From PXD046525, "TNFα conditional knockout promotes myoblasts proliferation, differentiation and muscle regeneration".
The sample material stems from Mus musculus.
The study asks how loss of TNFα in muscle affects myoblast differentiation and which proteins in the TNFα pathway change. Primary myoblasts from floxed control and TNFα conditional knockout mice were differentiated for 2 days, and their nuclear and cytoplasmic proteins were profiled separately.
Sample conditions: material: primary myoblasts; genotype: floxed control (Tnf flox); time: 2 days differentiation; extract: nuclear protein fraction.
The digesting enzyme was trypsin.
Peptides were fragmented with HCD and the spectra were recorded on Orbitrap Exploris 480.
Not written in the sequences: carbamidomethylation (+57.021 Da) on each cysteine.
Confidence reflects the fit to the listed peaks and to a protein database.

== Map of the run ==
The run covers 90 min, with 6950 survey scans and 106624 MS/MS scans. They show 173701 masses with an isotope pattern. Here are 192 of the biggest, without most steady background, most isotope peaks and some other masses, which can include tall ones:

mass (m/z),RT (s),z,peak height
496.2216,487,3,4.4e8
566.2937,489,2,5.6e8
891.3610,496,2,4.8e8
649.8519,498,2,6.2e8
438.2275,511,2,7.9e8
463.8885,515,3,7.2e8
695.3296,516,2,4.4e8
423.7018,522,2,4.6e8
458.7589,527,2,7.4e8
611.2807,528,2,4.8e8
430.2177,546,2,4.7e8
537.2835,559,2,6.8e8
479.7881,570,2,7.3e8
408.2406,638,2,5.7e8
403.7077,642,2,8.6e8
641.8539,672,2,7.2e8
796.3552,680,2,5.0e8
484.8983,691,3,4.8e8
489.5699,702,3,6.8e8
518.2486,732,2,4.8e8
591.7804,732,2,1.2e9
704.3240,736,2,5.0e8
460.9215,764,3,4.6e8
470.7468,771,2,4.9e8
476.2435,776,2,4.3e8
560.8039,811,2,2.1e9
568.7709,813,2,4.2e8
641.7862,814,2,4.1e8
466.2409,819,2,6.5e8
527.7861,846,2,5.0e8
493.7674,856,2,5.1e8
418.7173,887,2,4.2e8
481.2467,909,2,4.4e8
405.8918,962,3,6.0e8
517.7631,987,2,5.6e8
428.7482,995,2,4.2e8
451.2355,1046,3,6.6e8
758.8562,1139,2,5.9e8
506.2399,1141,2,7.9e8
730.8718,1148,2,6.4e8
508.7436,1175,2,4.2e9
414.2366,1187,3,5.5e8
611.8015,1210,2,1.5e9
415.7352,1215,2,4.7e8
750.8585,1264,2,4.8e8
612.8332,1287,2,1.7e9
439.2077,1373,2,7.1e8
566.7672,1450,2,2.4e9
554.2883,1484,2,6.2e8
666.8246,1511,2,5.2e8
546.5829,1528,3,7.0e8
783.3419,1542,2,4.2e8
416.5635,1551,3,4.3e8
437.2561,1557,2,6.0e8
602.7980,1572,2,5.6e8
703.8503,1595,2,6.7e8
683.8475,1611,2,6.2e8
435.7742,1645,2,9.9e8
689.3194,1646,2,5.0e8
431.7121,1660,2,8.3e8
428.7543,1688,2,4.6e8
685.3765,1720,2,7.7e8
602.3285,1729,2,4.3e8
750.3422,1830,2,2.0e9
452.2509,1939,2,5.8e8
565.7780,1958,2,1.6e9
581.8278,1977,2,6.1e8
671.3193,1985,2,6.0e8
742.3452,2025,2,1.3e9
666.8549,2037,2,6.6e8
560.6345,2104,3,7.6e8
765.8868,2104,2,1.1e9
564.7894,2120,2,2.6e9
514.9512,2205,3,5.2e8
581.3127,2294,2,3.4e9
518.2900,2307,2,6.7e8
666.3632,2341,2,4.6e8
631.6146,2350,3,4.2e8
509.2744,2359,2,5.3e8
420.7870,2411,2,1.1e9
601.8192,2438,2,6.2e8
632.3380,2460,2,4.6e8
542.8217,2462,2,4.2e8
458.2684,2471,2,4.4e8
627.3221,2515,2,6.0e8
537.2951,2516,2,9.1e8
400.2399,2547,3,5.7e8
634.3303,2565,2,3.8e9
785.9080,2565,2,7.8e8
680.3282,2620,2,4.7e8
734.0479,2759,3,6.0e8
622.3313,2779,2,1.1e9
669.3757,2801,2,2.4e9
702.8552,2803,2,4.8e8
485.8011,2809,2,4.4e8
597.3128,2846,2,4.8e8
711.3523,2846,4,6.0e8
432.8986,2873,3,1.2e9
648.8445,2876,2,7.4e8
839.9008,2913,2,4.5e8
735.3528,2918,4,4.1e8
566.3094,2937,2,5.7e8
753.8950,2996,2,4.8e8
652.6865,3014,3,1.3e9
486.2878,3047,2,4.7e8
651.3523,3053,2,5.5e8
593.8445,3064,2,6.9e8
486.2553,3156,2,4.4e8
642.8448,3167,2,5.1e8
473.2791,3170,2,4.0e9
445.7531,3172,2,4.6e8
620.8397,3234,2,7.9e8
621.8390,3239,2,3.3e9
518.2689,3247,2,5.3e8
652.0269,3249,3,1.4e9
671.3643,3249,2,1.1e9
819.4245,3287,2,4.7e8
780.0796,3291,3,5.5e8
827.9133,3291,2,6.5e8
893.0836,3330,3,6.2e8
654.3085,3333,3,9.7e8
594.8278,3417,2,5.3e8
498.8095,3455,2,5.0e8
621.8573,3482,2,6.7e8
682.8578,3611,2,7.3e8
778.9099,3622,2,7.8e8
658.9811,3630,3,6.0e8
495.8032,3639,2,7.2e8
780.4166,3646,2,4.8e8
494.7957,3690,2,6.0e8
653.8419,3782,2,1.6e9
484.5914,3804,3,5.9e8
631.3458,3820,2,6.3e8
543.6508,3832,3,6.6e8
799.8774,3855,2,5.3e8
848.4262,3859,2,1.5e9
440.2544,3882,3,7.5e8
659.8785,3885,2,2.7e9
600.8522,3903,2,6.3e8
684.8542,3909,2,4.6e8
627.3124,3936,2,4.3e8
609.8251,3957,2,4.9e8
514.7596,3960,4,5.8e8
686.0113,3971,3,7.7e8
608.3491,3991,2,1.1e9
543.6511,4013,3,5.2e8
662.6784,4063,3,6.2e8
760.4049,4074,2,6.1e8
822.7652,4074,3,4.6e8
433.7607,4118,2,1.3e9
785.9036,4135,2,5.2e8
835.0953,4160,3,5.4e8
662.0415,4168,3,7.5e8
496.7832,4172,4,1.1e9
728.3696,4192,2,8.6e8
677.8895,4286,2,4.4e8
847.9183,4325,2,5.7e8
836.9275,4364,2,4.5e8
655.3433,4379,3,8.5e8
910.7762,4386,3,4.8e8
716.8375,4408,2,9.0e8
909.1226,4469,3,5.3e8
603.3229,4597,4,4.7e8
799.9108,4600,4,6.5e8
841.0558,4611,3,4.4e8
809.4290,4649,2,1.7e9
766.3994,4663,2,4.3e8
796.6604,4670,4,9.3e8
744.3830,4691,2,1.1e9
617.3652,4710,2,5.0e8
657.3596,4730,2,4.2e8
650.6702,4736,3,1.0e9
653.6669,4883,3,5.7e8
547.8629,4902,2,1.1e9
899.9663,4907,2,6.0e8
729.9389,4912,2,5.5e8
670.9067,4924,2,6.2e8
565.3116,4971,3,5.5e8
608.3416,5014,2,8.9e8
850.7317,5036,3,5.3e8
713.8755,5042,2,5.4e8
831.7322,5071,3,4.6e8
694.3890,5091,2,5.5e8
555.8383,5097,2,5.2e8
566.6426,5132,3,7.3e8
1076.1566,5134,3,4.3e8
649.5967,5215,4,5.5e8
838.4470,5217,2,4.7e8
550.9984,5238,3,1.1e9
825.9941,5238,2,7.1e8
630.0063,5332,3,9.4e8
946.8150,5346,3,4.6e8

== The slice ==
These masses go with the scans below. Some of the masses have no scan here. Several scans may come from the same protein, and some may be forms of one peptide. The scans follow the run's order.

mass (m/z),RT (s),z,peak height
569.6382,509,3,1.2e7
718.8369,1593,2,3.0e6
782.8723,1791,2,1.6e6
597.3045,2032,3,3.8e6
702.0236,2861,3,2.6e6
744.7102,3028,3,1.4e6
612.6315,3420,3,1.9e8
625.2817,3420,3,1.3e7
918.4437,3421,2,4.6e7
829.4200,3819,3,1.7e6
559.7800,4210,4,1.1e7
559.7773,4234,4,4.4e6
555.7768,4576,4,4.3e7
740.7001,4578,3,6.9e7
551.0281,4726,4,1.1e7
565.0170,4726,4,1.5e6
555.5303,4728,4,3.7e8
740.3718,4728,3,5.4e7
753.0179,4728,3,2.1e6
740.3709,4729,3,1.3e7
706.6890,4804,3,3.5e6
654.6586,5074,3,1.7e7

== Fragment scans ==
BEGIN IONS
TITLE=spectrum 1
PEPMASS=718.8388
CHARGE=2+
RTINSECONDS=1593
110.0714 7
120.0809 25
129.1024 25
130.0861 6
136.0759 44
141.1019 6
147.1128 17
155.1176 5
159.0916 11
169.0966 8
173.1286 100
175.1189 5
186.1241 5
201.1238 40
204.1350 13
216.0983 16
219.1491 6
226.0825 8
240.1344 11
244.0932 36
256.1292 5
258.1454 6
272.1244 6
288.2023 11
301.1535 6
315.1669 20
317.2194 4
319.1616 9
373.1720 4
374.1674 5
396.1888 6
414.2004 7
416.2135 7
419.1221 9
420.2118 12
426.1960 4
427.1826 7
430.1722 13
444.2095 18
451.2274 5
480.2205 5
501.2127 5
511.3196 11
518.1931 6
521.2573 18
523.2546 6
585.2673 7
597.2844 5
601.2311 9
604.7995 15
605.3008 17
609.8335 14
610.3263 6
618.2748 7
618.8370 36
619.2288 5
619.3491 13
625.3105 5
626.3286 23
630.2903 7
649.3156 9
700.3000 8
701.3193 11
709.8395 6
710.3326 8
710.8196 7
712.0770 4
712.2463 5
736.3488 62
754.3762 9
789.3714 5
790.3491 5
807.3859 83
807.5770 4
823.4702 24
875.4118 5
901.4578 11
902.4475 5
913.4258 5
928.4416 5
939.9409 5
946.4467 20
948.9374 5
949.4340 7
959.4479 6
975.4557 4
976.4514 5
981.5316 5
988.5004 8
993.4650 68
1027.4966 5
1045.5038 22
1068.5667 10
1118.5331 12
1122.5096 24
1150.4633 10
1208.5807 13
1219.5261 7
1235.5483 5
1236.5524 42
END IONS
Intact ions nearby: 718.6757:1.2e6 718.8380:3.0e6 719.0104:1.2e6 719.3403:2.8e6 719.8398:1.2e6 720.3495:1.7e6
Match: SINEWASQTTDGK
Match probability: 99%
Identified fragments: y1-H2O 129.1024, y1-NH3 130.0861, y1 147.1128, immonium W 159.0916, a2 173.1286, y2-H2O 186.1241, b2 201.1238, y2 204.1350, int. SQ 216.0983, int. NE-H2O 226.0825, int. NE 244.0932, y3-H2O 301.1535, b3 315.1669, y3 319.1616, a4 416.2135, y4 420.2118, b4-H2O 426.1960, b4-NH3 427.1826, int. NEW 430.1722, b4 444.2095, int. NEWA 501.2127, y5 521.2573, b5 630.2903, y6 649.3156, precursor-H2O(2+) 709.8395, y7 736.3488, y8-H2O 789.3714, y8 807.3859, y9-H2O 975.4557, y9-H2O 13C 976.4514, y9 993.4650, y10 1122.5096, y11-NH3 1219.5261, y11 1236.5524

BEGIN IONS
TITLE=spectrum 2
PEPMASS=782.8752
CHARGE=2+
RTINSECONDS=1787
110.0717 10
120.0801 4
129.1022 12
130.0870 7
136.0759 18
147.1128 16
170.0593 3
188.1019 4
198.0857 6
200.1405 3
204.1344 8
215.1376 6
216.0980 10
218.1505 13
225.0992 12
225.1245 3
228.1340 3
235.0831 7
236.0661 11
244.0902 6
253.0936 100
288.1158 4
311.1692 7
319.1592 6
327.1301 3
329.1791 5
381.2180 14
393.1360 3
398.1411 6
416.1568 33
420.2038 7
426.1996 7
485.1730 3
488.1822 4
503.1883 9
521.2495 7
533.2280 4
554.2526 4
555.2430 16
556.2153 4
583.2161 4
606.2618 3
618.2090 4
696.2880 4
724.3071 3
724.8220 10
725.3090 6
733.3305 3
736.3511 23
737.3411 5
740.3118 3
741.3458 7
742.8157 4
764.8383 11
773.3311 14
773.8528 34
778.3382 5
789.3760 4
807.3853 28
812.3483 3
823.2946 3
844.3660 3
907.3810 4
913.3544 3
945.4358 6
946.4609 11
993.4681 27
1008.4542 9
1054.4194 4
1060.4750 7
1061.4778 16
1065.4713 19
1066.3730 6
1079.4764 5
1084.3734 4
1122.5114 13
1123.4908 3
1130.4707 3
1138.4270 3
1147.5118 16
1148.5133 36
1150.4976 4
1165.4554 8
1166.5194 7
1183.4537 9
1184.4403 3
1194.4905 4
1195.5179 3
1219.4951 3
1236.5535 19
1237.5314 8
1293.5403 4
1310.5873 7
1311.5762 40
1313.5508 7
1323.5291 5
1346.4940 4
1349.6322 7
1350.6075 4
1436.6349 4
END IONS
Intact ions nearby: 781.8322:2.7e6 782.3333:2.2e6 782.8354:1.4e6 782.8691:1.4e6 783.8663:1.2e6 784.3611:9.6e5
Against scan 1, this peptide measures about 128.07 Da heavier. Shared peaks include scan 1's y3, y4, y5, y7, y8, y9, y10 and y11.
Match: QSINEWASQTTDGK
Match probability: 90%
Identified fragments: y1-H2O 129.1022, y1-NH3 130.0870, y1 147.1128, a2 188.1019, b2-H2O 198.0857, y2 204.1344, b2 216.0980, b3-H2O 311.1692, y3 319.1592, b3 329.1791, y4 420.2038, b4-NH3 426.1996, y5 521.2495, b5-H2O 554.2526, b5-NH3 555.2430, y7 736.3511, precursor-H2O(2+) 773.8528, y8-H2O 789.3760, y8 807.3853, b7-NH3 812.3483, y9 993.4681, y10 1122.5114, y11 1236.5535, y12 1349.6322

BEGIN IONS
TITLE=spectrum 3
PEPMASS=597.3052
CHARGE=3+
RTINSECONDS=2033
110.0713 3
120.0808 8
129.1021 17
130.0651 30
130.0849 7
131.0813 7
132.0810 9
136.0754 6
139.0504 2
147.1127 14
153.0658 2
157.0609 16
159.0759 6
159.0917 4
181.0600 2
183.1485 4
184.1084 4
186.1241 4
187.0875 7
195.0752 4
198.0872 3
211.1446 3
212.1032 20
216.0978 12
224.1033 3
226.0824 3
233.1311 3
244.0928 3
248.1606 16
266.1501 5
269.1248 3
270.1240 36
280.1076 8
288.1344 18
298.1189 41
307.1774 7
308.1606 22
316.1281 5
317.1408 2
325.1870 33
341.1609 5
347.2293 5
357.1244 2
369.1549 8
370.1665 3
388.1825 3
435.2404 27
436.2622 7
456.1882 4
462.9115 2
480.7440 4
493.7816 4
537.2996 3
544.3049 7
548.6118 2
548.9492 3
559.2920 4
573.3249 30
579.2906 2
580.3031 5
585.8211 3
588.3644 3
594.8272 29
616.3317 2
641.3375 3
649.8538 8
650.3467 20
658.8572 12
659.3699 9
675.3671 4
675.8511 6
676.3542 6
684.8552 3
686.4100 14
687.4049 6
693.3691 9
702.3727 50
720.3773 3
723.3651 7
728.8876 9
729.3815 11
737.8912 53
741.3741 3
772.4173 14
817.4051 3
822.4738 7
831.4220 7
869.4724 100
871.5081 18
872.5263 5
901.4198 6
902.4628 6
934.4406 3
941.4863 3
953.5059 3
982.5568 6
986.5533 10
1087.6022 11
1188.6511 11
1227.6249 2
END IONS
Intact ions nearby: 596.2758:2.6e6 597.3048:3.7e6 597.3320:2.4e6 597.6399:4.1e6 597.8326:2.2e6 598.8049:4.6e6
Match: EWASQTTDGKLPEVTK
Match probability: 99%
Identified fragments: y1-H2O 129.1021, y1-NH3 130.0849, int. AS-CO 131.0813, y1 147.1127, int. AS 159.0759, immonium W 159.0917, int. LP-CO 183.1485, int. GK 186.1241, int. SQ-H2O 198.0872, int. LP 211.1446, int. SQ 216.0978, y2 248.1606, a2 288.1344, b2-H2O 298.1189, b2 316.1281, y3 347.2293, b3-H2O 369.1549, int. ASQT 388.1825, y8(2+) 436.2622, b4-H2O 456.1882, y9(2+) 493.7816, y10(2+) 544.3049, y5 573.3249, y11-H2O(2+) 585.8211, y11(2+) 594.8272, y12-H2O(2+) 649.8538, y12-NH3(2+) 650.3467, y12(2+) 658.8572, y6 686.4100, y13-H2O(2+) 693.3691, y13(2+) 702.3727, y14-H2O(2+) 728.8876, y14-NH3(2+) 729.3815, y14(2+) 737.8912, y9 986.5533, y10 1087.6022, y11 1188.6511

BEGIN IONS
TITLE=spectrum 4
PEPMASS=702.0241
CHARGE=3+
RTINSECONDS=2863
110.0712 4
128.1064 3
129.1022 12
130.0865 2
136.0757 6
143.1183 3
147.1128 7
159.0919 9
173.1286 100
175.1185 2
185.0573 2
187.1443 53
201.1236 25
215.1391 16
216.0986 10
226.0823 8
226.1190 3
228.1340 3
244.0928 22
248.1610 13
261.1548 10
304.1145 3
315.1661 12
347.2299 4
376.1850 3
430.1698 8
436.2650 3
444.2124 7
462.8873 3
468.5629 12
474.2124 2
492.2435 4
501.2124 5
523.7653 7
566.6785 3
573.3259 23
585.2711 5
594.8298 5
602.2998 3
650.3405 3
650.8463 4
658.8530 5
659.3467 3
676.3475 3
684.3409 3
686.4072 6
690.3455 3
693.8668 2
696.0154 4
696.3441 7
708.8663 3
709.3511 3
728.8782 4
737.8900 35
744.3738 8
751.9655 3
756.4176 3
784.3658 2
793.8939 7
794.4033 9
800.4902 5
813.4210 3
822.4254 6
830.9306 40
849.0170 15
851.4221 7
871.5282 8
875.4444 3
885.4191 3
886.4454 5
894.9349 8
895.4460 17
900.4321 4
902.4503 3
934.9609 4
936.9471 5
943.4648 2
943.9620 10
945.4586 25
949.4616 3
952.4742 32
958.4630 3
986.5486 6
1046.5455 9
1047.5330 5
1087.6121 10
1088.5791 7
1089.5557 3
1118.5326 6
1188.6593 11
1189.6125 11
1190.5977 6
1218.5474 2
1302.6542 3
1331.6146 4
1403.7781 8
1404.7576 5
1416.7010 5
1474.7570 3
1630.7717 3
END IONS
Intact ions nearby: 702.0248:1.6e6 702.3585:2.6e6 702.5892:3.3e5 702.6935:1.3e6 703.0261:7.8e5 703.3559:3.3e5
Against scan 3, the neutral mass is about 314.16 Da heavier. Shared peaks include scan 3's y6, y8(2+), y9, y10, y11, y11(2+), y12(2+) and y14(2+).
Match: SINEWASQTTDGKLPEVTK
Match probability: 99%
Identified fragments: y1-H2O 129.1022, y1-NH3 130.0865, y1 147.1128, immonium W 159.0919, a2 173.1286, b2 201.1236, int. SQ 216.0986, int. NE-H2O 226.0823, int. IN 228.1340, int. NE 244.0928, y2 248.1610, b3 315.1661, y3 347.2299, int. NEW 430.1698, y8(2+) 436.2650, b4 444.2124, int. NEWA 501.2124, y5 573.3259, y11(2+) 594.8298, y12-NH3(2+) 650.3405, y12-NH3(2+) 13C 650.8463, y12(2+) 658.8530, y6 686.4072, y13-NH3(2+) 693.8668, precursor-H2O(3+) 696.0154, precursor-NH3(3+) 696.3441, y14-H2O(2+) 728.8782, y14(2+) 737.8900, y15-NH3(2+) 822.4254, y15(2+) 830.9306, y8 871.5282, y16-H2O(2+) 886.4454, y16(2+) 895.4460, y17-H2O(2+) 943.4648, y17-NH3(2+) 943.9620, y17(2+) 952.4742, y9 986.5486, y10 1087.6121, b10 1118.5326, y11 1188.6593, y14 1474.7570

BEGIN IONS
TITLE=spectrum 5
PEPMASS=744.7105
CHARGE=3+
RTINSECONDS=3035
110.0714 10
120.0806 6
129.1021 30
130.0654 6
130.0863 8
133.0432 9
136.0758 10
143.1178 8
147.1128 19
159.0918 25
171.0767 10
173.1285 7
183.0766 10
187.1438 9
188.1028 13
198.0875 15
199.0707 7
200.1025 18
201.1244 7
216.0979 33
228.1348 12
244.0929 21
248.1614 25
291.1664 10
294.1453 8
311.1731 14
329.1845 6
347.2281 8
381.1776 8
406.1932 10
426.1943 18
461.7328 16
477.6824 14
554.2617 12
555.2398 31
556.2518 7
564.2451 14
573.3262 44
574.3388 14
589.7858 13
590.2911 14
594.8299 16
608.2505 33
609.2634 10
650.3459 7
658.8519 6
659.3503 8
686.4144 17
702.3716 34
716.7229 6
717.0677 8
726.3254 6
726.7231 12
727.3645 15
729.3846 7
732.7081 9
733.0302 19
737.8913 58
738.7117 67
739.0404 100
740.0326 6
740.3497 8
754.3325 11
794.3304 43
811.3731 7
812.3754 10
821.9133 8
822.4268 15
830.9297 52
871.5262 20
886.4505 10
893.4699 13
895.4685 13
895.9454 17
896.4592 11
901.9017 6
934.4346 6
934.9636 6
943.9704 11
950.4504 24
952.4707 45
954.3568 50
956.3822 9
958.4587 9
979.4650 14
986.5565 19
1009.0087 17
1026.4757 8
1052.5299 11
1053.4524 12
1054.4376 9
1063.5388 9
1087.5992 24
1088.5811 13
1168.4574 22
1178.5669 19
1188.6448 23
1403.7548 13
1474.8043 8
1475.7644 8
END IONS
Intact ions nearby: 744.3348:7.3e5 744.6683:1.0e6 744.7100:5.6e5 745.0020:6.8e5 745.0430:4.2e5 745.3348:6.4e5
Against scan 4, this peptide measures about 128.06 Da heavier. Shared peaks include scan 4's y9, y10, y11, y11(2+), y12(2+), y14(2+), y15(2+) and y17(2+). Shifted by that mass: scan 4's b2 to 329.1845 (b3 here).
Match: QSINEWASQTTDGKLPEVTK
Match probability: 99%
Identified fragments: y1-H2O 129.1021, y1-NH3 130.0863, y1 147.1128, immonium W 159.0918, int. SI-CO 173.1285, a2 188.1028, b2-H2O 198.0875, b2-NH3 199.0707, int. SI 201.1244, b2 216.0979, int. IN 228.1348, int. NE 244.0929, y2 248.1614, b3-H2O 311.1731, b3 329.1845, y3 347.2281, b4-NH3 426.1943, b5-H2O 554.2617, b5-NH3 555.2398, y5 573.3262, y11(2+) 594.8299, y12-NH3(2+) 650.3459, y12(2+) 658.8519, y12(2+) 13C 659.3503, y6 686.4144, y13(2+) 702.3716, y14-NH3(2+) 729.3846, y14(2+) 737.8913, precursor-H2O(3+) 738.7117, precursor-NH3(3+) 739.0404, b6-H2O 740.3497, b7-H2O 811.3731, y15-H2O(2+) 821.9133, y15-NH3(2+) 822.4268, y15(2+) 830.9297, y8 871.5262, y16-H2O(2+) 886.4505, y16(2+) 895.4685, b17-H2O(2+) 934.4346, y17-NH3(2+) 943.9704, y17(2+) 952.4707, y9 986.5565, y18(2+) 1009.0087, b9-H2O 1026.4757, y19(2+) 1052.5299, y10 1087.5992, y11 1188.6448, y13 1403.7548

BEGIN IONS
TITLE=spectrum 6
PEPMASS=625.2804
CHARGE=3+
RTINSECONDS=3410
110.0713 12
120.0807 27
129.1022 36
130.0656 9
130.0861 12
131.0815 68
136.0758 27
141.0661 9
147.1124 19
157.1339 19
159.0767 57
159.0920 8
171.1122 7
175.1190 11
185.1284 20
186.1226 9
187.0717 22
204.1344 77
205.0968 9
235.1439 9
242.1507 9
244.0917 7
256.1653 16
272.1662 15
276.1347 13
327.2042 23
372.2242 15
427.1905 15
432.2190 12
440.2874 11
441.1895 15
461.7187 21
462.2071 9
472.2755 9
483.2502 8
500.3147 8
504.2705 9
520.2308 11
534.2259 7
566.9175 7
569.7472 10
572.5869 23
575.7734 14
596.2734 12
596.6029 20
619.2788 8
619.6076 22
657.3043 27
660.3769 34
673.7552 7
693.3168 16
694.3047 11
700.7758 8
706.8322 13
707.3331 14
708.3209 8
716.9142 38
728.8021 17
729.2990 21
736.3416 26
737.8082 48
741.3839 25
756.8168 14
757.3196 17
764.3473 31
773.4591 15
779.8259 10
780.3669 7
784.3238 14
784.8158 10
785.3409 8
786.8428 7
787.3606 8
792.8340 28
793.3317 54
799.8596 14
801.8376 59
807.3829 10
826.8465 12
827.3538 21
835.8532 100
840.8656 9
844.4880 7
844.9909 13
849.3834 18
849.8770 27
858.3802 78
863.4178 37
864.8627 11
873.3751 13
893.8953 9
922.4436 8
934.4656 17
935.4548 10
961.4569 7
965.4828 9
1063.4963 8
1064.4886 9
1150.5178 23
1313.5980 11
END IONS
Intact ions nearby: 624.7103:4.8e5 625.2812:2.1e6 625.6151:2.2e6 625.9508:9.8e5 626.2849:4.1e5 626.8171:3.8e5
Relative to scan 2, the neutral mass is about 309.08 Da heavier. Shared peaks include that scan's y1, y2, y7 and y8.
Match: SALQSINEWASQTTDGK, carrying a calcium ion in place of two protons (+37.947 Da) at an undetermined site
Match probability: 90%
Identified fragments: y1-H2O 129.1022, y1-NH3 130.0861, a2 131.0815, b2-H2O 141.0661, y1 147.1124, b2 159.0767, immonium W 159.0920, y2-H2O 186.1226, y2 204.1344, y15(3+) 572.5869, precursor-H2O(3+) 619.2788, precursor-NH3(3+) 619.6076, y13-H2O(2+) 728.8021, y13-NH3(2+) 729.2990, y7 736.3416, y13(2+) 737.8082, y14-H2O(2+) 792.8340, y14-NH3(2+) 793.3317, y14(2+) 801.8376, y8 807.3829, y15-H2O(2+) 849.3834, y15-NH3(2+) 849.8770, y15(2+) 858.3802, y16(2+) 893.8953

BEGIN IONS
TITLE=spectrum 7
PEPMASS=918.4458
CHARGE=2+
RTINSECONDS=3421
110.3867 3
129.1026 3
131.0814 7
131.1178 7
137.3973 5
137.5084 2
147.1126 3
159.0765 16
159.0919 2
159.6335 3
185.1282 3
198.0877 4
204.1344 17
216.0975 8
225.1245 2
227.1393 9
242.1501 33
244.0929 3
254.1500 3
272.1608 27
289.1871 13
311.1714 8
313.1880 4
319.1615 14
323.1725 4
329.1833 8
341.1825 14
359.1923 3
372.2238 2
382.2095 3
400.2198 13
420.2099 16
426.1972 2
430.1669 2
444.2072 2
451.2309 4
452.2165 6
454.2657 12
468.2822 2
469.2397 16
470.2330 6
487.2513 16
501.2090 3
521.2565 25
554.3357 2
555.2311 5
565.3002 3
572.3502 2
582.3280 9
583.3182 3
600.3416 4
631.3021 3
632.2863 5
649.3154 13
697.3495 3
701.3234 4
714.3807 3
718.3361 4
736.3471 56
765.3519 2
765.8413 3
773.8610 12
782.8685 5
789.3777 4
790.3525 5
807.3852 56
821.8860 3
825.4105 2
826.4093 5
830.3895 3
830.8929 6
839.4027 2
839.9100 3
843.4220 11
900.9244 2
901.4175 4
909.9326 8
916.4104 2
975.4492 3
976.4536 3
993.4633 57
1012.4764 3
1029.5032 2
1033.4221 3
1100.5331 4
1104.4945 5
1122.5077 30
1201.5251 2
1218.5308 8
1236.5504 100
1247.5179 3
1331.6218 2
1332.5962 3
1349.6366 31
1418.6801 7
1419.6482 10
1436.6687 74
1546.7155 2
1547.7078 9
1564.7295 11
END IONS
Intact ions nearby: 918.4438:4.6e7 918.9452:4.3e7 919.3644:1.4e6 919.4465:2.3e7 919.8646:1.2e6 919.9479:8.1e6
Against scan 6, the neutral mass is about 37.94 Da lighter. Recurring here: that scan's b2, y1, y2, y7 and y8. Shifted by that mass, divided by the ion's charge: scan 6's y14(2+) to 782.8685, y15(2+) to 839.4027.
Match: SALQSINEWASQTTDGK
Match probability: 99%
Identified fragments: y1-H2O 129.1026, a2 131.0814, y1 147.1126, b2 159.0765, immonium W 159.0919, int. AL 185.1282, int. QS-H2O 198.0877, y2 204.1344, int. QS 216.0975, int. LQ 242.1501, int. NE 244.0929, b3-H2O 254.1500, b3 272.1608, int. LQS-H2O 311.1714, int. ALQ 313.1880, y3 319.1615, int. LQS 329.1833, a4 372.2238, b4-H2O 382.2095, b4 400.2198, y4 420.2099, int. SINE 444.2072, b5-H2O 469.2397, b5 487.2513, int. NEWA 501.2090, y5 521.2565, b6-H2O 582.3280, b6 600.3416, y6-H2O 631.3021, y6-NH3 632.2863, y6 649.3154, b7-NH3 697.3495, b7 714.3807, y7-H2O 718.3361, y7 736.3471, y14-H2O(2+) 773.8610, y14(2+) 782.8685, y8-H2O 789.3777, y8-NH3 790.3525, y8 807.3852, b8-H2O 825.4105, y15-NH3(2+) 830.8929, y15(2+) 839.4027, y15(2+) 13C 839.9100, b8 843.4220, precursor-NH3(2+) 909.9326, y9-H2O 975.4492, y9-H2O 13C 976.4536, y9 993.4633, b9-NH3 1012.4764, b9 1029.5032, b10 1100.5331, y10-H2O 1104.4945, y10 1122.5077, y11-H2O 1218.5308, y11 1236.5504, y12-H2O 1331.6218, y12-NH3 1332.5962, y12 1349.6366, y13-NH3 1419.6482, y13 1436.6687, y14-H2O 1546.7155, y14-NH3 1547.7078, y14 1564.7295

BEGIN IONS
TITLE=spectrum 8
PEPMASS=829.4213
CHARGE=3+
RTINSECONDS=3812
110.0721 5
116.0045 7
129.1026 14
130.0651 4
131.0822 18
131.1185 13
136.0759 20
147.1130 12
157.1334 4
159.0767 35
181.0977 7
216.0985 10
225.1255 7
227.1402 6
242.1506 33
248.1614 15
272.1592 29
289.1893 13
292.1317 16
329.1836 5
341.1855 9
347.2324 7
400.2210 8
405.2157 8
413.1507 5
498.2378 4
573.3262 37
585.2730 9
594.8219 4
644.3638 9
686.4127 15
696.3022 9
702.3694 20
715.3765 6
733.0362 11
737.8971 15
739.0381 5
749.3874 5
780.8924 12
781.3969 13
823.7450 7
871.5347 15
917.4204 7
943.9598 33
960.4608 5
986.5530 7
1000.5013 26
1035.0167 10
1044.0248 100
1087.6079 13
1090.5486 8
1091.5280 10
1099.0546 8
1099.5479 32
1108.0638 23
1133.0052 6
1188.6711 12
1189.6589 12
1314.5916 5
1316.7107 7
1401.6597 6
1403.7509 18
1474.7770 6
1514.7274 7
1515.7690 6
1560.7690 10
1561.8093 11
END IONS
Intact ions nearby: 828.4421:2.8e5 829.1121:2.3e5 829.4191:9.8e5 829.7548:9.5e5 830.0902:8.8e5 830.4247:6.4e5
Relative to scan 5, this peptide measures about 254.13 Da heavier. The peaks in common include scan 5's y6, y8, y9, y10, y11(2+), y13, y13(2+) and y14(2+).
Match: SALQSIN(-nh3)EWASQTTDGKLPEVTK
Match probability: 70%
Other contenders: anything else (prob. 30%)
Identified fragments: y1-H2O 129.1026, a2 131.0822, y1 147.1130, b2 159.0767, int. QS 216.0985, int. LQ 242.1506, y2 248.1614, b3 272.1592, int. LQS 329.1836, y3 347.2324, b4 400.2210, y5 573.3262, y11(2+) 594.8219, y6 686.4127, y13(2+) 702.3694, y14(2+) 737.8971, y20(3+) 739.0381, precursor-NH3(3+) 823.7450, y8 871.5347, y17(2+) 943.9598, y9 986.5530, y18(2+) 1000.5013, y19-H2O(2+) 1035.0167, y19(2+) 1044.0248, y10 1087.6079, y20-H2O(2+) 1099.0546, y20-NH3(2+) 1099.5479, y20(2+) 1108.0638, y12 1316.7107, y13 1403.7509, y14 1474.7770

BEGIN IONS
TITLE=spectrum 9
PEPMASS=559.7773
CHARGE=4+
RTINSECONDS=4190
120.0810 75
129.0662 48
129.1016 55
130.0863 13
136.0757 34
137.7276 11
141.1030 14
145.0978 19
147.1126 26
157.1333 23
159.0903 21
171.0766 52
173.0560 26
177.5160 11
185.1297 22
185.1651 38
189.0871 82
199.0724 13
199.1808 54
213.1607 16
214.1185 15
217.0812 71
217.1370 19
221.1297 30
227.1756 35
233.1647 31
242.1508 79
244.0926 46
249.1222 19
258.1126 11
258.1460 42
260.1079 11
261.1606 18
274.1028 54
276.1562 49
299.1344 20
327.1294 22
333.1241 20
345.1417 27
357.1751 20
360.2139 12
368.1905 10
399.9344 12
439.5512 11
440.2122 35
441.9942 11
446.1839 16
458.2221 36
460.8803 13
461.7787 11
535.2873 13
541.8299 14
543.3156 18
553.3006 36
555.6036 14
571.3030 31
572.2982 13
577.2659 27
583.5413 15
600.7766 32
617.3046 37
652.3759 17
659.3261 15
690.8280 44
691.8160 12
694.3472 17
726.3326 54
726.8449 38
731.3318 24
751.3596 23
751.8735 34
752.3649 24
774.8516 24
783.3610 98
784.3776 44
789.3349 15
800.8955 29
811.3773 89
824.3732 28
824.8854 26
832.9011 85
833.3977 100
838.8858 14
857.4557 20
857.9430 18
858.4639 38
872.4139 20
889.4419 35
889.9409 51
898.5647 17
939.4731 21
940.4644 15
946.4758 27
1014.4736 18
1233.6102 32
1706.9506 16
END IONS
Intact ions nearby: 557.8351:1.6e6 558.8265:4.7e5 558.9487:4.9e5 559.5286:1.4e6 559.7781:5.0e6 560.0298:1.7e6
Match: TDGALLVNAM(ox)FFKPHWDEK isolated at M+1
Match probability: 85%
Other contenders: anything else (prob. 15%)
Identified fragments: immonium F 120.0810, int. GA 129.0662, y1-H2O 129.1016, y1-NH3 130.0863, y1 147.1126, int. AL-CO 157.1333, immonium W 159.0903, int. DG 173.0560, int. AL 185.1297, int. LV-CO 185.1651, a2 189.0871, b2-H2O 199.0724, int. LL-CO 199.1808, int. LV 213.1607, int. VN 214.1185, b2 217.0812, int. LL 227.1756, int. GAL 242.1508, int. DGA 244.0926, y2-H2O 258.1460, b3 274.1028, y2 276.1562, b4-H2O 327.1294, int. NAM(ox) 333.1241, b4 345.1417, int. DGAL 357.1751, b5-H2O 440.2122, b5 458.2221, y10(3+) 460.8803, a6 543.3156, b6-H2O 553.3006, y13(3+) 555.6036, b6 571.3030, y4 577.2659, y9(2+) 617.3046, b7-H2O 652.3759, y10(2+) 690.8280, y11-CH4SO(2+) 694.3472, y11(2+) 726.3326, y12-NH3(2+) 774.8516, y12(2+) 783.3610, y13-CH4SO(2+) 800.8955, y6 811.3773, y13-NH3(2+) 824.3732, y13(2+) 832.9011, y13(2+) 13C 833.3977, y14(2+) 889.4419, y14(2+) 13C 889.9409, y7 939.4731, y9 1233.6102

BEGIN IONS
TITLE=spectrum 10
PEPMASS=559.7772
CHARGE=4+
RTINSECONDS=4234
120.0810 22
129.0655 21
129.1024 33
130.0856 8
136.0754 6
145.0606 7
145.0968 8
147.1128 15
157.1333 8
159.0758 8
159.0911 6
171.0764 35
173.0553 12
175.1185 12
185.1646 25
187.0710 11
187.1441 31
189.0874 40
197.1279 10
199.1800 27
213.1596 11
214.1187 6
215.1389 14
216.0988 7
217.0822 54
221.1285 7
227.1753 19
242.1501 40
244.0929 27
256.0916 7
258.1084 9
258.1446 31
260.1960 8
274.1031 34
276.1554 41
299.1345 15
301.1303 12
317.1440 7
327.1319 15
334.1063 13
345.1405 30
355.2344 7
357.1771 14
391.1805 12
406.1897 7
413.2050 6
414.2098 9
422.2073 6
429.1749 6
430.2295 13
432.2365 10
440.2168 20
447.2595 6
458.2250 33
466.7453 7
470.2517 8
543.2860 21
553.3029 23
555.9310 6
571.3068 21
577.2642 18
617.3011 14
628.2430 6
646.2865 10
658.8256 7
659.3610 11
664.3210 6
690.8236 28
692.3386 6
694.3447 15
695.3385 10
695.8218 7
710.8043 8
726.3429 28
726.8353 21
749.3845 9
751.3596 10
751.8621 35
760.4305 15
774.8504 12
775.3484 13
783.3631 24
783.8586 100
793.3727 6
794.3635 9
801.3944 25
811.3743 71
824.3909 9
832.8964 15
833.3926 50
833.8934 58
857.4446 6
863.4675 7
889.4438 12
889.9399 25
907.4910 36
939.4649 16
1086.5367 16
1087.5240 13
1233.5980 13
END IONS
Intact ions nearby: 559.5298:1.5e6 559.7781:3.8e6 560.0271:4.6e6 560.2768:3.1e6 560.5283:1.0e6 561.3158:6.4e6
Match: TDGALLVN(deam)AM(ox)FFKPHWDEK
Match probability: 65%
Other contenders: TDGALLVNAM(ox)FFKPHWDEK isolated at M+1 (prob. 30%)
Identified fragments (best match): immonium F 120.0810, int. GA 129.0655, y1-H2O 129.1024, y1-NH3 130.0856, int. DG-CO 145.0606, y1 147.1128, int. N(deam)A-CO 159.0758, immonium W 159.0911, int. DG 173.0553, int. LV-CO 185.1646, int. N(deam)A 187.0710, a2 189.0874, int. LL-CO 199.1800, int. LV 213.1596, b2 217.0822, int. LL 227.1753, int. GAL 242.1501, int. DGA 244.0929, b3-H2O 256.0916, y2-H2O 258.1446, b3 274.1031, y2 276.1554, a4 317.1440, b4-H2O 327.1319, int. N(deam)AM(ox) 334.1063, b4 345.1405, int. GALL 355.2344, int. DGAL 357.1771, y3 391.1805, y6(2+) 406.1897, a5 430.2295, b5-H2O 440.2168, b5 458.2250, b6-H2O 553.3029, y13(3+) 555.9310, b6 571.3068, y4 577.2642, y9(2+) 617.3011, y10-CH4SO(2+) 658.8256, y10(2+) 690.8236, y11-CH4SO(2+) 694.3447, y11(2+) 726.3429, y12-CH4SO(2+) 751.8621, y12-H2O(2+) 774.8504, y12-NH3(2+) 775.3484, y12(2+) 783.8586, y13-CH4SO(2+) 801.3944, y6 811.3743, y13-H2O(2+) 824.3909, y13(2+) 833.3926, y13(2+) 13C 833.8934, y14(2+) 889.9399, y7 939.4649, y8 1086.5367, y9 1233.5980

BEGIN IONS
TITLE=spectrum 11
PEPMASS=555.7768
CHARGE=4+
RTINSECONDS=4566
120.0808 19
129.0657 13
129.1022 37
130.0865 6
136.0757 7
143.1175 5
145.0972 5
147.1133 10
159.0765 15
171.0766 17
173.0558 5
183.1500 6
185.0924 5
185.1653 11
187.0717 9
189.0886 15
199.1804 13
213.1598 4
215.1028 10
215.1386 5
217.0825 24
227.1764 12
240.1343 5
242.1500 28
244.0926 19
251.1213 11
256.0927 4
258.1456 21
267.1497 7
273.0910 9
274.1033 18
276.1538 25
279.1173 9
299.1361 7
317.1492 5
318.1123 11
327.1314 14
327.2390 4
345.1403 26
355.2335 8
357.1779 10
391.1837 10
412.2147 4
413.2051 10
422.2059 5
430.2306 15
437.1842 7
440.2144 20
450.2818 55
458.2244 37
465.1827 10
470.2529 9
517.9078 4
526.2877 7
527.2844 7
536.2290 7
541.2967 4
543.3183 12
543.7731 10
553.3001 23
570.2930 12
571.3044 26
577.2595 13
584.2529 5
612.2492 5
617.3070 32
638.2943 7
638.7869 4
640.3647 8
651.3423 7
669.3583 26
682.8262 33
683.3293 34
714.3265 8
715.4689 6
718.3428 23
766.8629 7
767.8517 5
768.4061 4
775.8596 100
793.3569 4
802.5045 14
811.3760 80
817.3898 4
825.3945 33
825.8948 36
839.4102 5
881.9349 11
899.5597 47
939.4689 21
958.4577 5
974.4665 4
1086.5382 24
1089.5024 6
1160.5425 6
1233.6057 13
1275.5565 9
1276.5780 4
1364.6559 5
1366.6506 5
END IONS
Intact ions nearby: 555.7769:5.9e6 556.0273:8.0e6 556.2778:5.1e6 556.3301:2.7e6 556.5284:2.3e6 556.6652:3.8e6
Match: TDGALLVN(deam)AMFFKPHWDEK
Match probability: 99%
Identified fragments: immonium F 120.0808, int. GA 129.0657, y1-H2O 129.1022, y1-NH3 130.0865, y1 147.1133, int. N(deam)A-CO 159.0765, int. DG 173.0558, int. LV-CO 185.1653, int. N(deam)A 187.0717, a2 189.0886, int. LL-CO 199.1804, int. LV 213.1598, int. VN(deam) 215.1028, b2 217.0825, int. LL 227.1764, int. GAL 242.1500, int. DGA 244.0926, int. MF-CO 251.1213, b3-H2O 256.0927, y2-H2O 258.1456, b3 274.1033, y2 276.1538, int. MF 279.1173, int. N(deam)AM 318.1123, b4-H2O 327.1314, b4 345.1403, int. GALL 355.2335, int. DGAL 357.1779, y3 391.1837, a5 430.2306, b5-H2O 440.2144, b5 458.2244, int. N(deam)AMF 465.1827, int. PHWD 536.2290, a6 543.3183, y8(2+) 543.7731, b6-H2O 553.3001, b6 571.3044, y4 577.2595, y9(2+) 617.3070, y10(2+) 682.8262, y10(2+) 13C 683.3293, y5 714.3265, y11(2+) 718.3428, y12(2+) 775.8596, y6-H2O 793.3569, y6 811.3760, y13(2+) 825.3945, y13(2+) 13C 825.8948, b9-NH3 839.4102, y14(2+) 881.9349, y7 939.4689, y8 1086.5382, y9 1233.6057, y10 1364.6559

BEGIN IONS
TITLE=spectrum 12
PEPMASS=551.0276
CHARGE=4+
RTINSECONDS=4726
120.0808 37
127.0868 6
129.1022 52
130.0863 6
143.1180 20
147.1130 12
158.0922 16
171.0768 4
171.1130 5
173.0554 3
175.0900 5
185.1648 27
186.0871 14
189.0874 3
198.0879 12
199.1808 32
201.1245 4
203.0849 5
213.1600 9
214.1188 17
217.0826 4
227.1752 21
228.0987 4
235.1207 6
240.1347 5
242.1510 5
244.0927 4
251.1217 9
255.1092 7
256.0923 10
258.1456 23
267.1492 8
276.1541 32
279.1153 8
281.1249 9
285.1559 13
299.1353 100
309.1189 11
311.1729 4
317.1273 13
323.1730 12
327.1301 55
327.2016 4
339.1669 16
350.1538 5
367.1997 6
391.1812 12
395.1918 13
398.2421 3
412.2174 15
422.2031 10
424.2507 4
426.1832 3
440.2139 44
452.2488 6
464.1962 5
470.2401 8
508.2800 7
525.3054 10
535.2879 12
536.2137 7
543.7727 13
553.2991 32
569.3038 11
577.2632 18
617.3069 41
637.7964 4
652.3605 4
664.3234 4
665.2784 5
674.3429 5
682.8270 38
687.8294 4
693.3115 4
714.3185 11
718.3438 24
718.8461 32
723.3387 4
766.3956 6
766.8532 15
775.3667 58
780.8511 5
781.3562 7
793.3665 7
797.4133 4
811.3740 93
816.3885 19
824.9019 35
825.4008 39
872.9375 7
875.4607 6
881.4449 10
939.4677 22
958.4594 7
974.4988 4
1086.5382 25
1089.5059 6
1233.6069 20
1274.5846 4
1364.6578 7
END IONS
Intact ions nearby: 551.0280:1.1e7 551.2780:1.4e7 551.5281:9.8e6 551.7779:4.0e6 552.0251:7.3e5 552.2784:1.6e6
Match: T(-h2o)DGALLVNAMFFKPHWDEK
Match probability: 45%
Other contenders: TD(-h2o)GALLVNAMFFKPHWDEK (prob. 20%); anything else (prob. 35%)
Identified fragments (best match): immonium F 120.0808, y1-H2O 129.1022, y1-NH3 130.0863, y1 147.1130, int. NA-CO 158.0922, a2 171.0768, int. DG 173.0554, int. AM-CO 175.0900, int. LV-CO 185.1648, int. NA 186.0871, int. LL-CO 199.1808, int. AM 203.0849, int. LV 213.1600, int. VN 214.1188, int. LL 227.1752, a3 228.0987, int. PH 235.1207, int. GAL 242.1510, int. DGA 244.0927, int. MF-CO 251.1217, b3 256.0923, y2-H2O 258.1456, y2 276.1541, int. MF 279.1153, int. VNA 285.1559, a4 299.1353, b4-H2O 309.1189, int. NAM 317.1273, b4 327.1301, int. LVN 327.2016, int. AMF 350.1538, y3 391.1812, int. LVNA 398.2421, a5 412.2174, b5-H2O 422.2031, int. MFF 426.1832, b5 440.2139, int. NAMF 464.1962, y7(2+) 470.2401, a6 525.3054, b6-H2O 535.2879, y8(2+) 543.7727, b6 553.2991, y4 577.2632, y9(2+) 617.3069, b7 652.3605, y10(2+) 682.8270, y5 714.3185, y11(2+) 718.3438, y11(2+) 13C 718.8461, y12-NH3(2+) 766.8532, y12(2+) 775.3667, y6-H2O 793.3665, y6 811.3740, y13-NH3(2+) 816.3885, y13(2+) 824.9019, y13(2+) 13C 825.4008, y14-NH3(2+) 872.9375, y14(2+) 881.4449, y7 939.4677, y8 1086.5382, y9 1233.6069, y10 1364.6578

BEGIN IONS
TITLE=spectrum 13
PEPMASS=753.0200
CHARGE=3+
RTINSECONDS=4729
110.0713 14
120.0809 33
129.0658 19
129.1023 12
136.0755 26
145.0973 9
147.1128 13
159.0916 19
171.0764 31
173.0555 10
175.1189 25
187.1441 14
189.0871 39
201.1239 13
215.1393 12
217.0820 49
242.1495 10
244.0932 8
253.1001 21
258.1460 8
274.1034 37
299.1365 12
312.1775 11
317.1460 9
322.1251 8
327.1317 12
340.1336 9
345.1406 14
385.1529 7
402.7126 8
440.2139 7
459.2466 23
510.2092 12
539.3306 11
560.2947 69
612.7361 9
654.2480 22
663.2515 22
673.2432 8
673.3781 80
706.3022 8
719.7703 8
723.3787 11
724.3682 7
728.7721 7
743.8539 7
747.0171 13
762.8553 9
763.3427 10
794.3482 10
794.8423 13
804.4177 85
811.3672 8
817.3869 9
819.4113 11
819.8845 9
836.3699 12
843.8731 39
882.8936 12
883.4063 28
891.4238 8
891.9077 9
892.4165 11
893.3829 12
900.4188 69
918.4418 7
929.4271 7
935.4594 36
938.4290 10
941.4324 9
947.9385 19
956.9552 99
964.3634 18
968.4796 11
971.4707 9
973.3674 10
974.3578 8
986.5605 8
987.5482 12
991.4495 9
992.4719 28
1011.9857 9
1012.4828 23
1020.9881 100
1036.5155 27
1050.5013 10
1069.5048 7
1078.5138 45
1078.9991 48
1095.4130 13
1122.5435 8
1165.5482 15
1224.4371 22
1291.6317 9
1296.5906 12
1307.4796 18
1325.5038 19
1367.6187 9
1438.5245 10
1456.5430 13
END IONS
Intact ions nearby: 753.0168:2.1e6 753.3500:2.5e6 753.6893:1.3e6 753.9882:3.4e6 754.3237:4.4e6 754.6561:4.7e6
Compared with scan 11, the neutral mass is about 36.96 Da heavier. The peaks in common include that scan's b2, b3, b4 and y1. Shifted by that mass, divided by the ion's charge: scan 11's y13(2+) to 843.8731, y14(2+) to 900.4188.
Match: TDGALLVNAMFFKPHWDEK + a calcium ion in place of two protons (+37.947 Da) (site open)
Match probability: 90%
Identified fragments: immonium H 110.0713, immonium F 120.0809, y1-H2O 129.1023, y1 147.1128, immonium W 159.0916, a2 189.0871, b2 217.0820, int. GAL 242.1495, int. DGA 244.0932, y2-H2O 258.1460, b3 274.1034, a4 317.1460, b4-H2O 327.1317, b4 345.1406, b5-H2O 440.2139, precursor-H2O(3+) 747.0171, y13(2+) 843.8731, y14-NH3(2+) 891.9077, y14-NH3(2+) 13C 892.4165, y14(2+) 900.4188, y15(2+) 956.9552, b10-H2O 968.4796, b17(2+) 991.4495, y16(2+) 992.4719, y17-H2O(2+) 1011.9857, y17-NH3(2+) 1012.4828, y17(2+) 1020.9881, y18-H2O(2+) 1069.5048

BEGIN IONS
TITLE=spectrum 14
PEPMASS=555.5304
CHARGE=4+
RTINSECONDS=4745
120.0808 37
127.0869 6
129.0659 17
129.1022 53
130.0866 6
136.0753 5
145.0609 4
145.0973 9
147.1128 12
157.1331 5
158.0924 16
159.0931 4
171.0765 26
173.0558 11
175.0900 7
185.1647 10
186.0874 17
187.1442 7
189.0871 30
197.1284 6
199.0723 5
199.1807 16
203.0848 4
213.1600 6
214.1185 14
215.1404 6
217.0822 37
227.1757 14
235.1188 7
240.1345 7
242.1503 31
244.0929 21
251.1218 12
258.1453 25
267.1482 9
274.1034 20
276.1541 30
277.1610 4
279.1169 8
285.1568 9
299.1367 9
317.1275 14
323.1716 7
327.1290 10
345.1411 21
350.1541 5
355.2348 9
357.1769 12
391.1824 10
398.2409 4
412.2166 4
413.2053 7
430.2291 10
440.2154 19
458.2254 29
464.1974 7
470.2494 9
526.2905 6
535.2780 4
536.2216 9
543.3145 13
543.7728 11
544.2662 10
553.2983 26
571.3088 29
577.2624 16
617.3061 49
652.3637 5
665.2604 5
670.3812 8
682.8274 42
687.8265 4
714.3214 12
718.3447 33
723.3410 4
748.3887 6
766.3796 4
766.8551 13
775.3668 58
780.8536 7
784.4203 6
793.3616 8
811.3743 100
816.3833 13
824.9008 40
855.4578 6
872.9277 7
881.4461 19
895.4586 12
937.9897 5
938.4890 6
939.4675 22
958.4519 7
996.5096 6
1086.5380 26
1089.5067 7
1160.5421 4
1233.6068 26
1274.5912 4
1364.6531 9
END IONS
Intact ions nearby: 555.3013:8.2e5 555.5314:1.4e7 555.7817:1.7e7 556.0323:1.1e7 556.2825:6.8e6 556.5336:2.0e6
Relative to scan 11, this peptide measures about 0.99 Da lighter. Recurring here: scan 11's y7, y8, y8(2+), y9, y9(2+), y10, y10(2+) and y11(2+). Shifted by that mass, divided by the ion's charge: that scan's y12(2+) to 775.3668, y13(2+) to 824.9008, y14(2+) to 881.4461.
Match: TDGALLVNAMFFKPHWDEK
Match probability: 99%
Identified fragments: immonium F 120.0808, int. GA 129.0659, y1-H2O 129.1022, y1-NH3 130.0866, int. DG-CO 145.0609, y1 147.1128, int. NA-CO 158.0924, immonium W 159.0931, int. DG 173.0558, int. AM-CO 175.0900, int. LV-CO 185.1647, int. NA 186.0874, a2 189.0871, b2-H2O 199.0723, int. LL-CO 199.1807, int. AM 203.0848, int. LV 213.1600, int. VN 214.1185, b2 217.0822, int. LL 227.1757, int. PH 235.1188, int. GAL 242.1503, int. DGA 244.0929, int. MF-CO 251.1218, y2-H2O 258.1453, b3 274.1034, y2 276.1541, int. MF 279.1169, int. VNA 285.1568, int. NAM 317.1275, b4-H2O 327.1290, b4 345.1411, int. AMF 350.1541, int. GALL 355.2348, int. DGAL 357.1769, y3 391.1824, int. LVNA 398.2409, a5 430.2291, b5-H2O 440.2154, b5 458.2254, int. NAMF 464.1974, a6 543.3145, y8(2+) 543.7728, b6-H2O 553.2983, b6 571.3088, y4 577.2624, y9(2+) 617.3061, b7-H2O 652.3637, b7 670.3812, y10(2+) 682.8274, y5 714.3214, y11(2+) 718.3447, y12-NH3(2+) 766.8551, y12(2+) 775.3668, b8 784.4203, y6-H2O 793.3616, y6 811.3743, y13-NH3(2+) 816.3833, y13(2+) 824.9008, b9 855.4578, y14-NH3(2+) 872.9277, y14(2+) 881.4461, y15(2+) 937.9897, y15(2+) 13C 938.4890, y7 939.4675, y8 1086.5380, y9 1233.6068, y10 1364.6531

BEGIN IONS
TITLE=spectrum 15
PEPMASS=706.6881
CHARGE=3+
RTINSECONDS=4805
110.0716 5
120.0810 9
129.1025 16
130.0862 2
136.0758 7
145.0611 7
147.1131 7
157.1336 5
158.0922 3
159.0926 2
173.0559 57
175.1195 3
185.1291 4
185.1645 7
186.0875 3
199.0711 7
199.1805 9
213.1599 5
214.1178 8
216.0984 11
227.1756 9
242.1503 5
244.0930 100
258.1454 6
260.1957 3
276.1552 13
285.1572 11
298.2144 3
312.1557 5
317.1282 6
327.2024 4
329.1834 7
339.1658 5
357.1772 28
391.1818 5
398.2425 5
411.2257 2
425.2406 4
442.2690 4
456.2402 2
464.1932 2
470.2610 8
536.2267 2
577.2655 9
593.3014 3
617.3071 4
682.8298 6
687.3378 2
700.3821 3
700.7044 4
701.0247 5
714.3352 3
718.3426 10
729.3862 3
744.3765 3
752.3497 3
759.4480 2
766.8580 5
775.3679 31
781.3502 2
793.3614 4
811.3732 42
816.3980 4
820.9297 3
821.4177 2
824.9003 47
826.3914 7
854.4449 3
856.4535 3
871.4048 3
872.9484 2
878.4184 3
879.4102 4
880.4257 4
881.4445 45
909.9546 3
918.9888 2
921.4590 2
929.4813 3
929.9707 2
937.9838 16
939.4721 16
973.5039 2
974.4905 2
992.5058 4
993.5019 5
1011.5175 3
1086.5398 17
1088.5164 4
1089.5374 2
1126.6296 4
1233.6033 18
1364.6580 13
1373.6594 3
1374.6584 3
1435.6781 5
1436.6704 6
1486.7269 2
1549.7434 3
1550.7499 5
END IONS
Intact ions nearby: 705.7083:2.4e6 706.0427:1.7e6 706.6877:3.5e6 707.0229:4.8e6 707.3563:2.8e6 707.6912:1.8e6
Against scan 14, this peptide measures about 101.05 Da lighter. The peaks in common include that scan's y9(2+), y10, y10(2+), y11(2+), y12(2+), y13(2+), y14(2+) and y15(2+). Shifted by that mass: that scan's b3 to 173.0559 (b2 here), b4 to 244.0930 (b3 here), b5 to 357.1772 (b4 here), b6 to 470.2610 (b5 here).
Match: DGALLVNAMFFKPHWDEK
Match probability: 99%
Identified fragments: immonium H 110.0716, immonium F 120.0810, y1-H2O 129.1025, y1-NH3 130.0862, a2 145.0611, y1 147.1131, int. AL-CO 157.1336, int. NA-CO 158.0922, immonium W 159.0926, b2 173.0559, int. AL 185.1291, int. LV-CO 185.1645, int. NA 186.0875, int. LL-CO 199.1805, int. LV 213.1599, int. VN 214.1178, a3 216.0984, int. LL 227.1756, int. GAL 242.1503, b3 244.0930, y2-H2O 258.1454, y2 276.1552, int. VNA 285.1572, int. ALL 298.2144, int. NAM 317.1282, int. LVN 327.2024, a4 329.1834, b4-H2O 339.1658, b4 357.1772, y3 391.1818, int. LVNA 398.2425, a5 442.2690, int. NAMF 464.1932, b5 470.2610, int. PHWD 536.2267, y4 577.2655, y9(2+) 617.3071, y10(2+) 682.8298, y11(2+) 718.3426, y12-NH3(2+) 766.8580, y12(2+) 775.3679, y6-H2O 793.3614, y6 811.3732, y13(2+) 824.9003, y14(2+) 881.4445, y7-H2O 921.4590, y15-NH3(2+) 929.4813, y15(2+) 937.9838, y7 939.4721, y16(2+) 973.5039, y17-NH3(2+) 993.5019, y8 1086.5398, y9 1233.6033, y10 1364.6580, y11 1435.6781, y11 13C 1436.6704

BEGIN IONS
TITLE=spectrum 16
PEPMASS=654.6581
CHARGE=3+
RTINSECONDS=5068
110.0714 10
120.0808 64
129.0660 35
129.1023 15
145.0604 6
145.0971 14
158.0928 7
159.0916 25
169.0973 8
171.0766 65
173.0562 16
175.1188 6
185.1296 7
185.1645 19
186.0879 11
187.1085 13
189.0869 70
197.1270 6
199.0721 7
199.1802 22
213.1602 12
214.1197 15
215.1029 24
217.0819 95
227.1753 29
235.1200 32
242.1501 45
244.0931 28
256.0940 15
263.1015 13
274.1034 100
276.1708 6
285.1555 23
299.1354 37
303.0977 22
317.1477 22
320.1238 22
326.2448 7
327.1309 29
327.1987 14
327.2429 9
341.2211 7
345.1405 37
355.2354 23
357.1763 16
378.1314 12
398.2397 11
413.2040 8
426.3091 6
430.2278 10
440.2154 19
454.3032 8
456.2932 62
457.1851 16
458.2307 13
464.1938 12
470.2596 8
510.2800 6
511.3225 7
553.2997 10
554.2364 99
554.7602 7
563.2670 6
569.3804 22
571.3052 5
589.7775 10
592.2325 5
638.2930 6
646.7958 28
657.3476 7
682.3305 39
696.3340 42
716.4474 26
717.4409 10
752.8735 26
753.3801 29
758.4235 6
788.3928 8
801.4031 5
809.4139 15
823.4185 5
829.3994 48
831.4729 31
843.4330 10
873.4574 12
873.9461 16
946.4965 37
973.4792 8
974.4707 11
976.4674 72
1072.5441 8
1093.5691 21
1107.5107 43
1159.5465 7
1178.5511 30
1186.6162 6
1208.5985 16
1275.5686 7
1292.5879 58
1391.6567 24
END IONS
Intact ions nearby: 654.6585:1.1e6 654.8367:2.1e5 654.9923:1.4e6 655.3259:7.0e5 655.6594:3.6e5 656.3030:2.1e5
Compared with scan 14, this peptide measures about 257.14 Da lighter. Shared peaks include that scan's b2, b3, b4 and b6. Moved by the same mass: scan 14's y4 to 320.1238 (y2 here), y5 to 457.1851 (y3 here), y6 to 554.2364 (y4 here), y7 to 682.3305 (y5 here), y8 to 829.3994 (y6 here).
Match: TDGALLVNAMFFKPHWD
Match probability: 99%
Identified fragments: immonium H 110.0714, immonium F 120.0808, int. GA 129.0660, int. DG-CO 145.0604, int. NA-CO 158.0928, immonium W 159.0916, int. DG 173.0562, int. AL 185.1296, int. LV-CO 185.1645, int. NA 186.0879, a2 189.0869, b2-H2O 199.0721, int. LL-CO 199.1802, int. LV 213.1602, int. VN 214.1197, b2 217.0819, int. LL 227.1753, int. PH 235.1200, int. GAL 242.1501, int. DGA 244.0931, b3-H2O 256.0940, b3 274.1034, int. FK 276.1708, int. VNA 285.1555, a4 317.1477, y2 320.1238, int. LLV 326.2448, b4-H2O 327.1309, b4 345.1405, int. GALL 355.2354, int. DGAL 357.1763, int. LVNA 398.2397, b5-H2O 440.2154, y3 457.1851, int. NAMF 464.1938, int. FKPH 510.2800, b6-H2O 553.2997, y4 554.2364, b6 571.3052, y9(2+) 589.7775, y10(2+) 646.7958, y5 682.3305, y11(2+) 696.3340, y12(2+) 752.8735, y12(2+) 13C 753.3801, y13(2+) 809.4139, y6 829.3994, y7 976.4674, y8 1107.5107, y9 1178.5511, y10-NH3 1275.5686, y10 1292.5879, y11 1391.6567

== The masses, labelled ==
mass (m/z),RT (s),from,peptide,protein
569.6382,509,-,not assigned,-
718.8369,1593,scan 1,SINEWASQTTDGK,Serpinh1
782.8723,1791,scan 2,QSINEWASQTTDGK,Serpinh1
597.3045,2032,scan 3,EWASQTTDGKLPEVTK,Serpinh1
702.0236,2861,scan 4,SINEWASQTTDGKLPEVTK,Serpinh1
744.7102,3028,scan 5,QSINEWASQTTDGKLPEVTK,Serpinh1
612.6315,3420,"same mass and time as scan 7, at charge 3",SALQSINEWASQTTDGK,Serpinh1
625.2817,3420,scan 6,"SALQSINEWASQTTDGK plus a calcium ion in place of two protons (+37.947 Da), site not determined",Serpinh1
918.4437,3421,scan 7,SALQSINEWASQTTDGK,Serpinh1
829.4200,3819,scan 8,SALQSIN(-nh3)EWASQTTDGKLPEVTK (uncertain),"Serpinh1, if the peptide is right"
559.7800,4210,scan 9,TDGALLVNAM(ox)FFKPHWDEK isolated at M+1,Serpinh1
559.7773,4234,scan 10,TDGALLVN(deam)AM(ox)FFKPHWDEK (uncertain),Serpinh1
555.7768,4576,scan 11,TDGALLVN(deam)AMFFKPHWDEK,Serpinh1
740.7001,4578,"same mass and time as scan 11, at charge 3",TDGALLVN(deam)AMFFKPHWDEK,Serpinh1
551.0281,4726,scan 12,T(-h2o)DGALLVNAMFFKPHWDEK (only a guess),"Serpinh1, if the peptide is right"
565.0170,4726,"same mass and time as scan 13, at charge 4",TDGALLVNAMFFKPHWDEK + a calcium ion in place of two protons (+37.947 Da) (site open),Serpinh1
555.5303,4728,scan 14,TDGALLVNAMFFKPHWDEK,Serpinh1
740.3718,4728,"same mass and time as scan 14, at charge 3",TDGALLVNAMFFKPHWDEK,Serpinh1
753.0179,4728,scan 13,TDGALLVNAMFFKPHWDEK + a calcium ion in place of two protons (+37.947 Da) (site open),Serpinh1
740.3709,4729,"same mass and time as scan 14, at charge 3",TDGALLVNAMFFKPHWDEK,Serpinh1
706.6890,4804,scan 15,DGALLVNAMFFKPHWDEK,Serpinh1
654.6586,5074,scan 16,TDGALLVNAMFFKPHWD,Serpinh1

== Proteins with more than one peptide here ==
- Scans 1, 2, 3, 4, 5, 6, 7, 9, 10, 11, 13, 14, 15 and 16: 9 peptides of Serpin H1 (Serpinh1, P19324). These scans cover residues 167-189 and 194-212 of its 417 residues. Scans 8 and 12 may belong here too.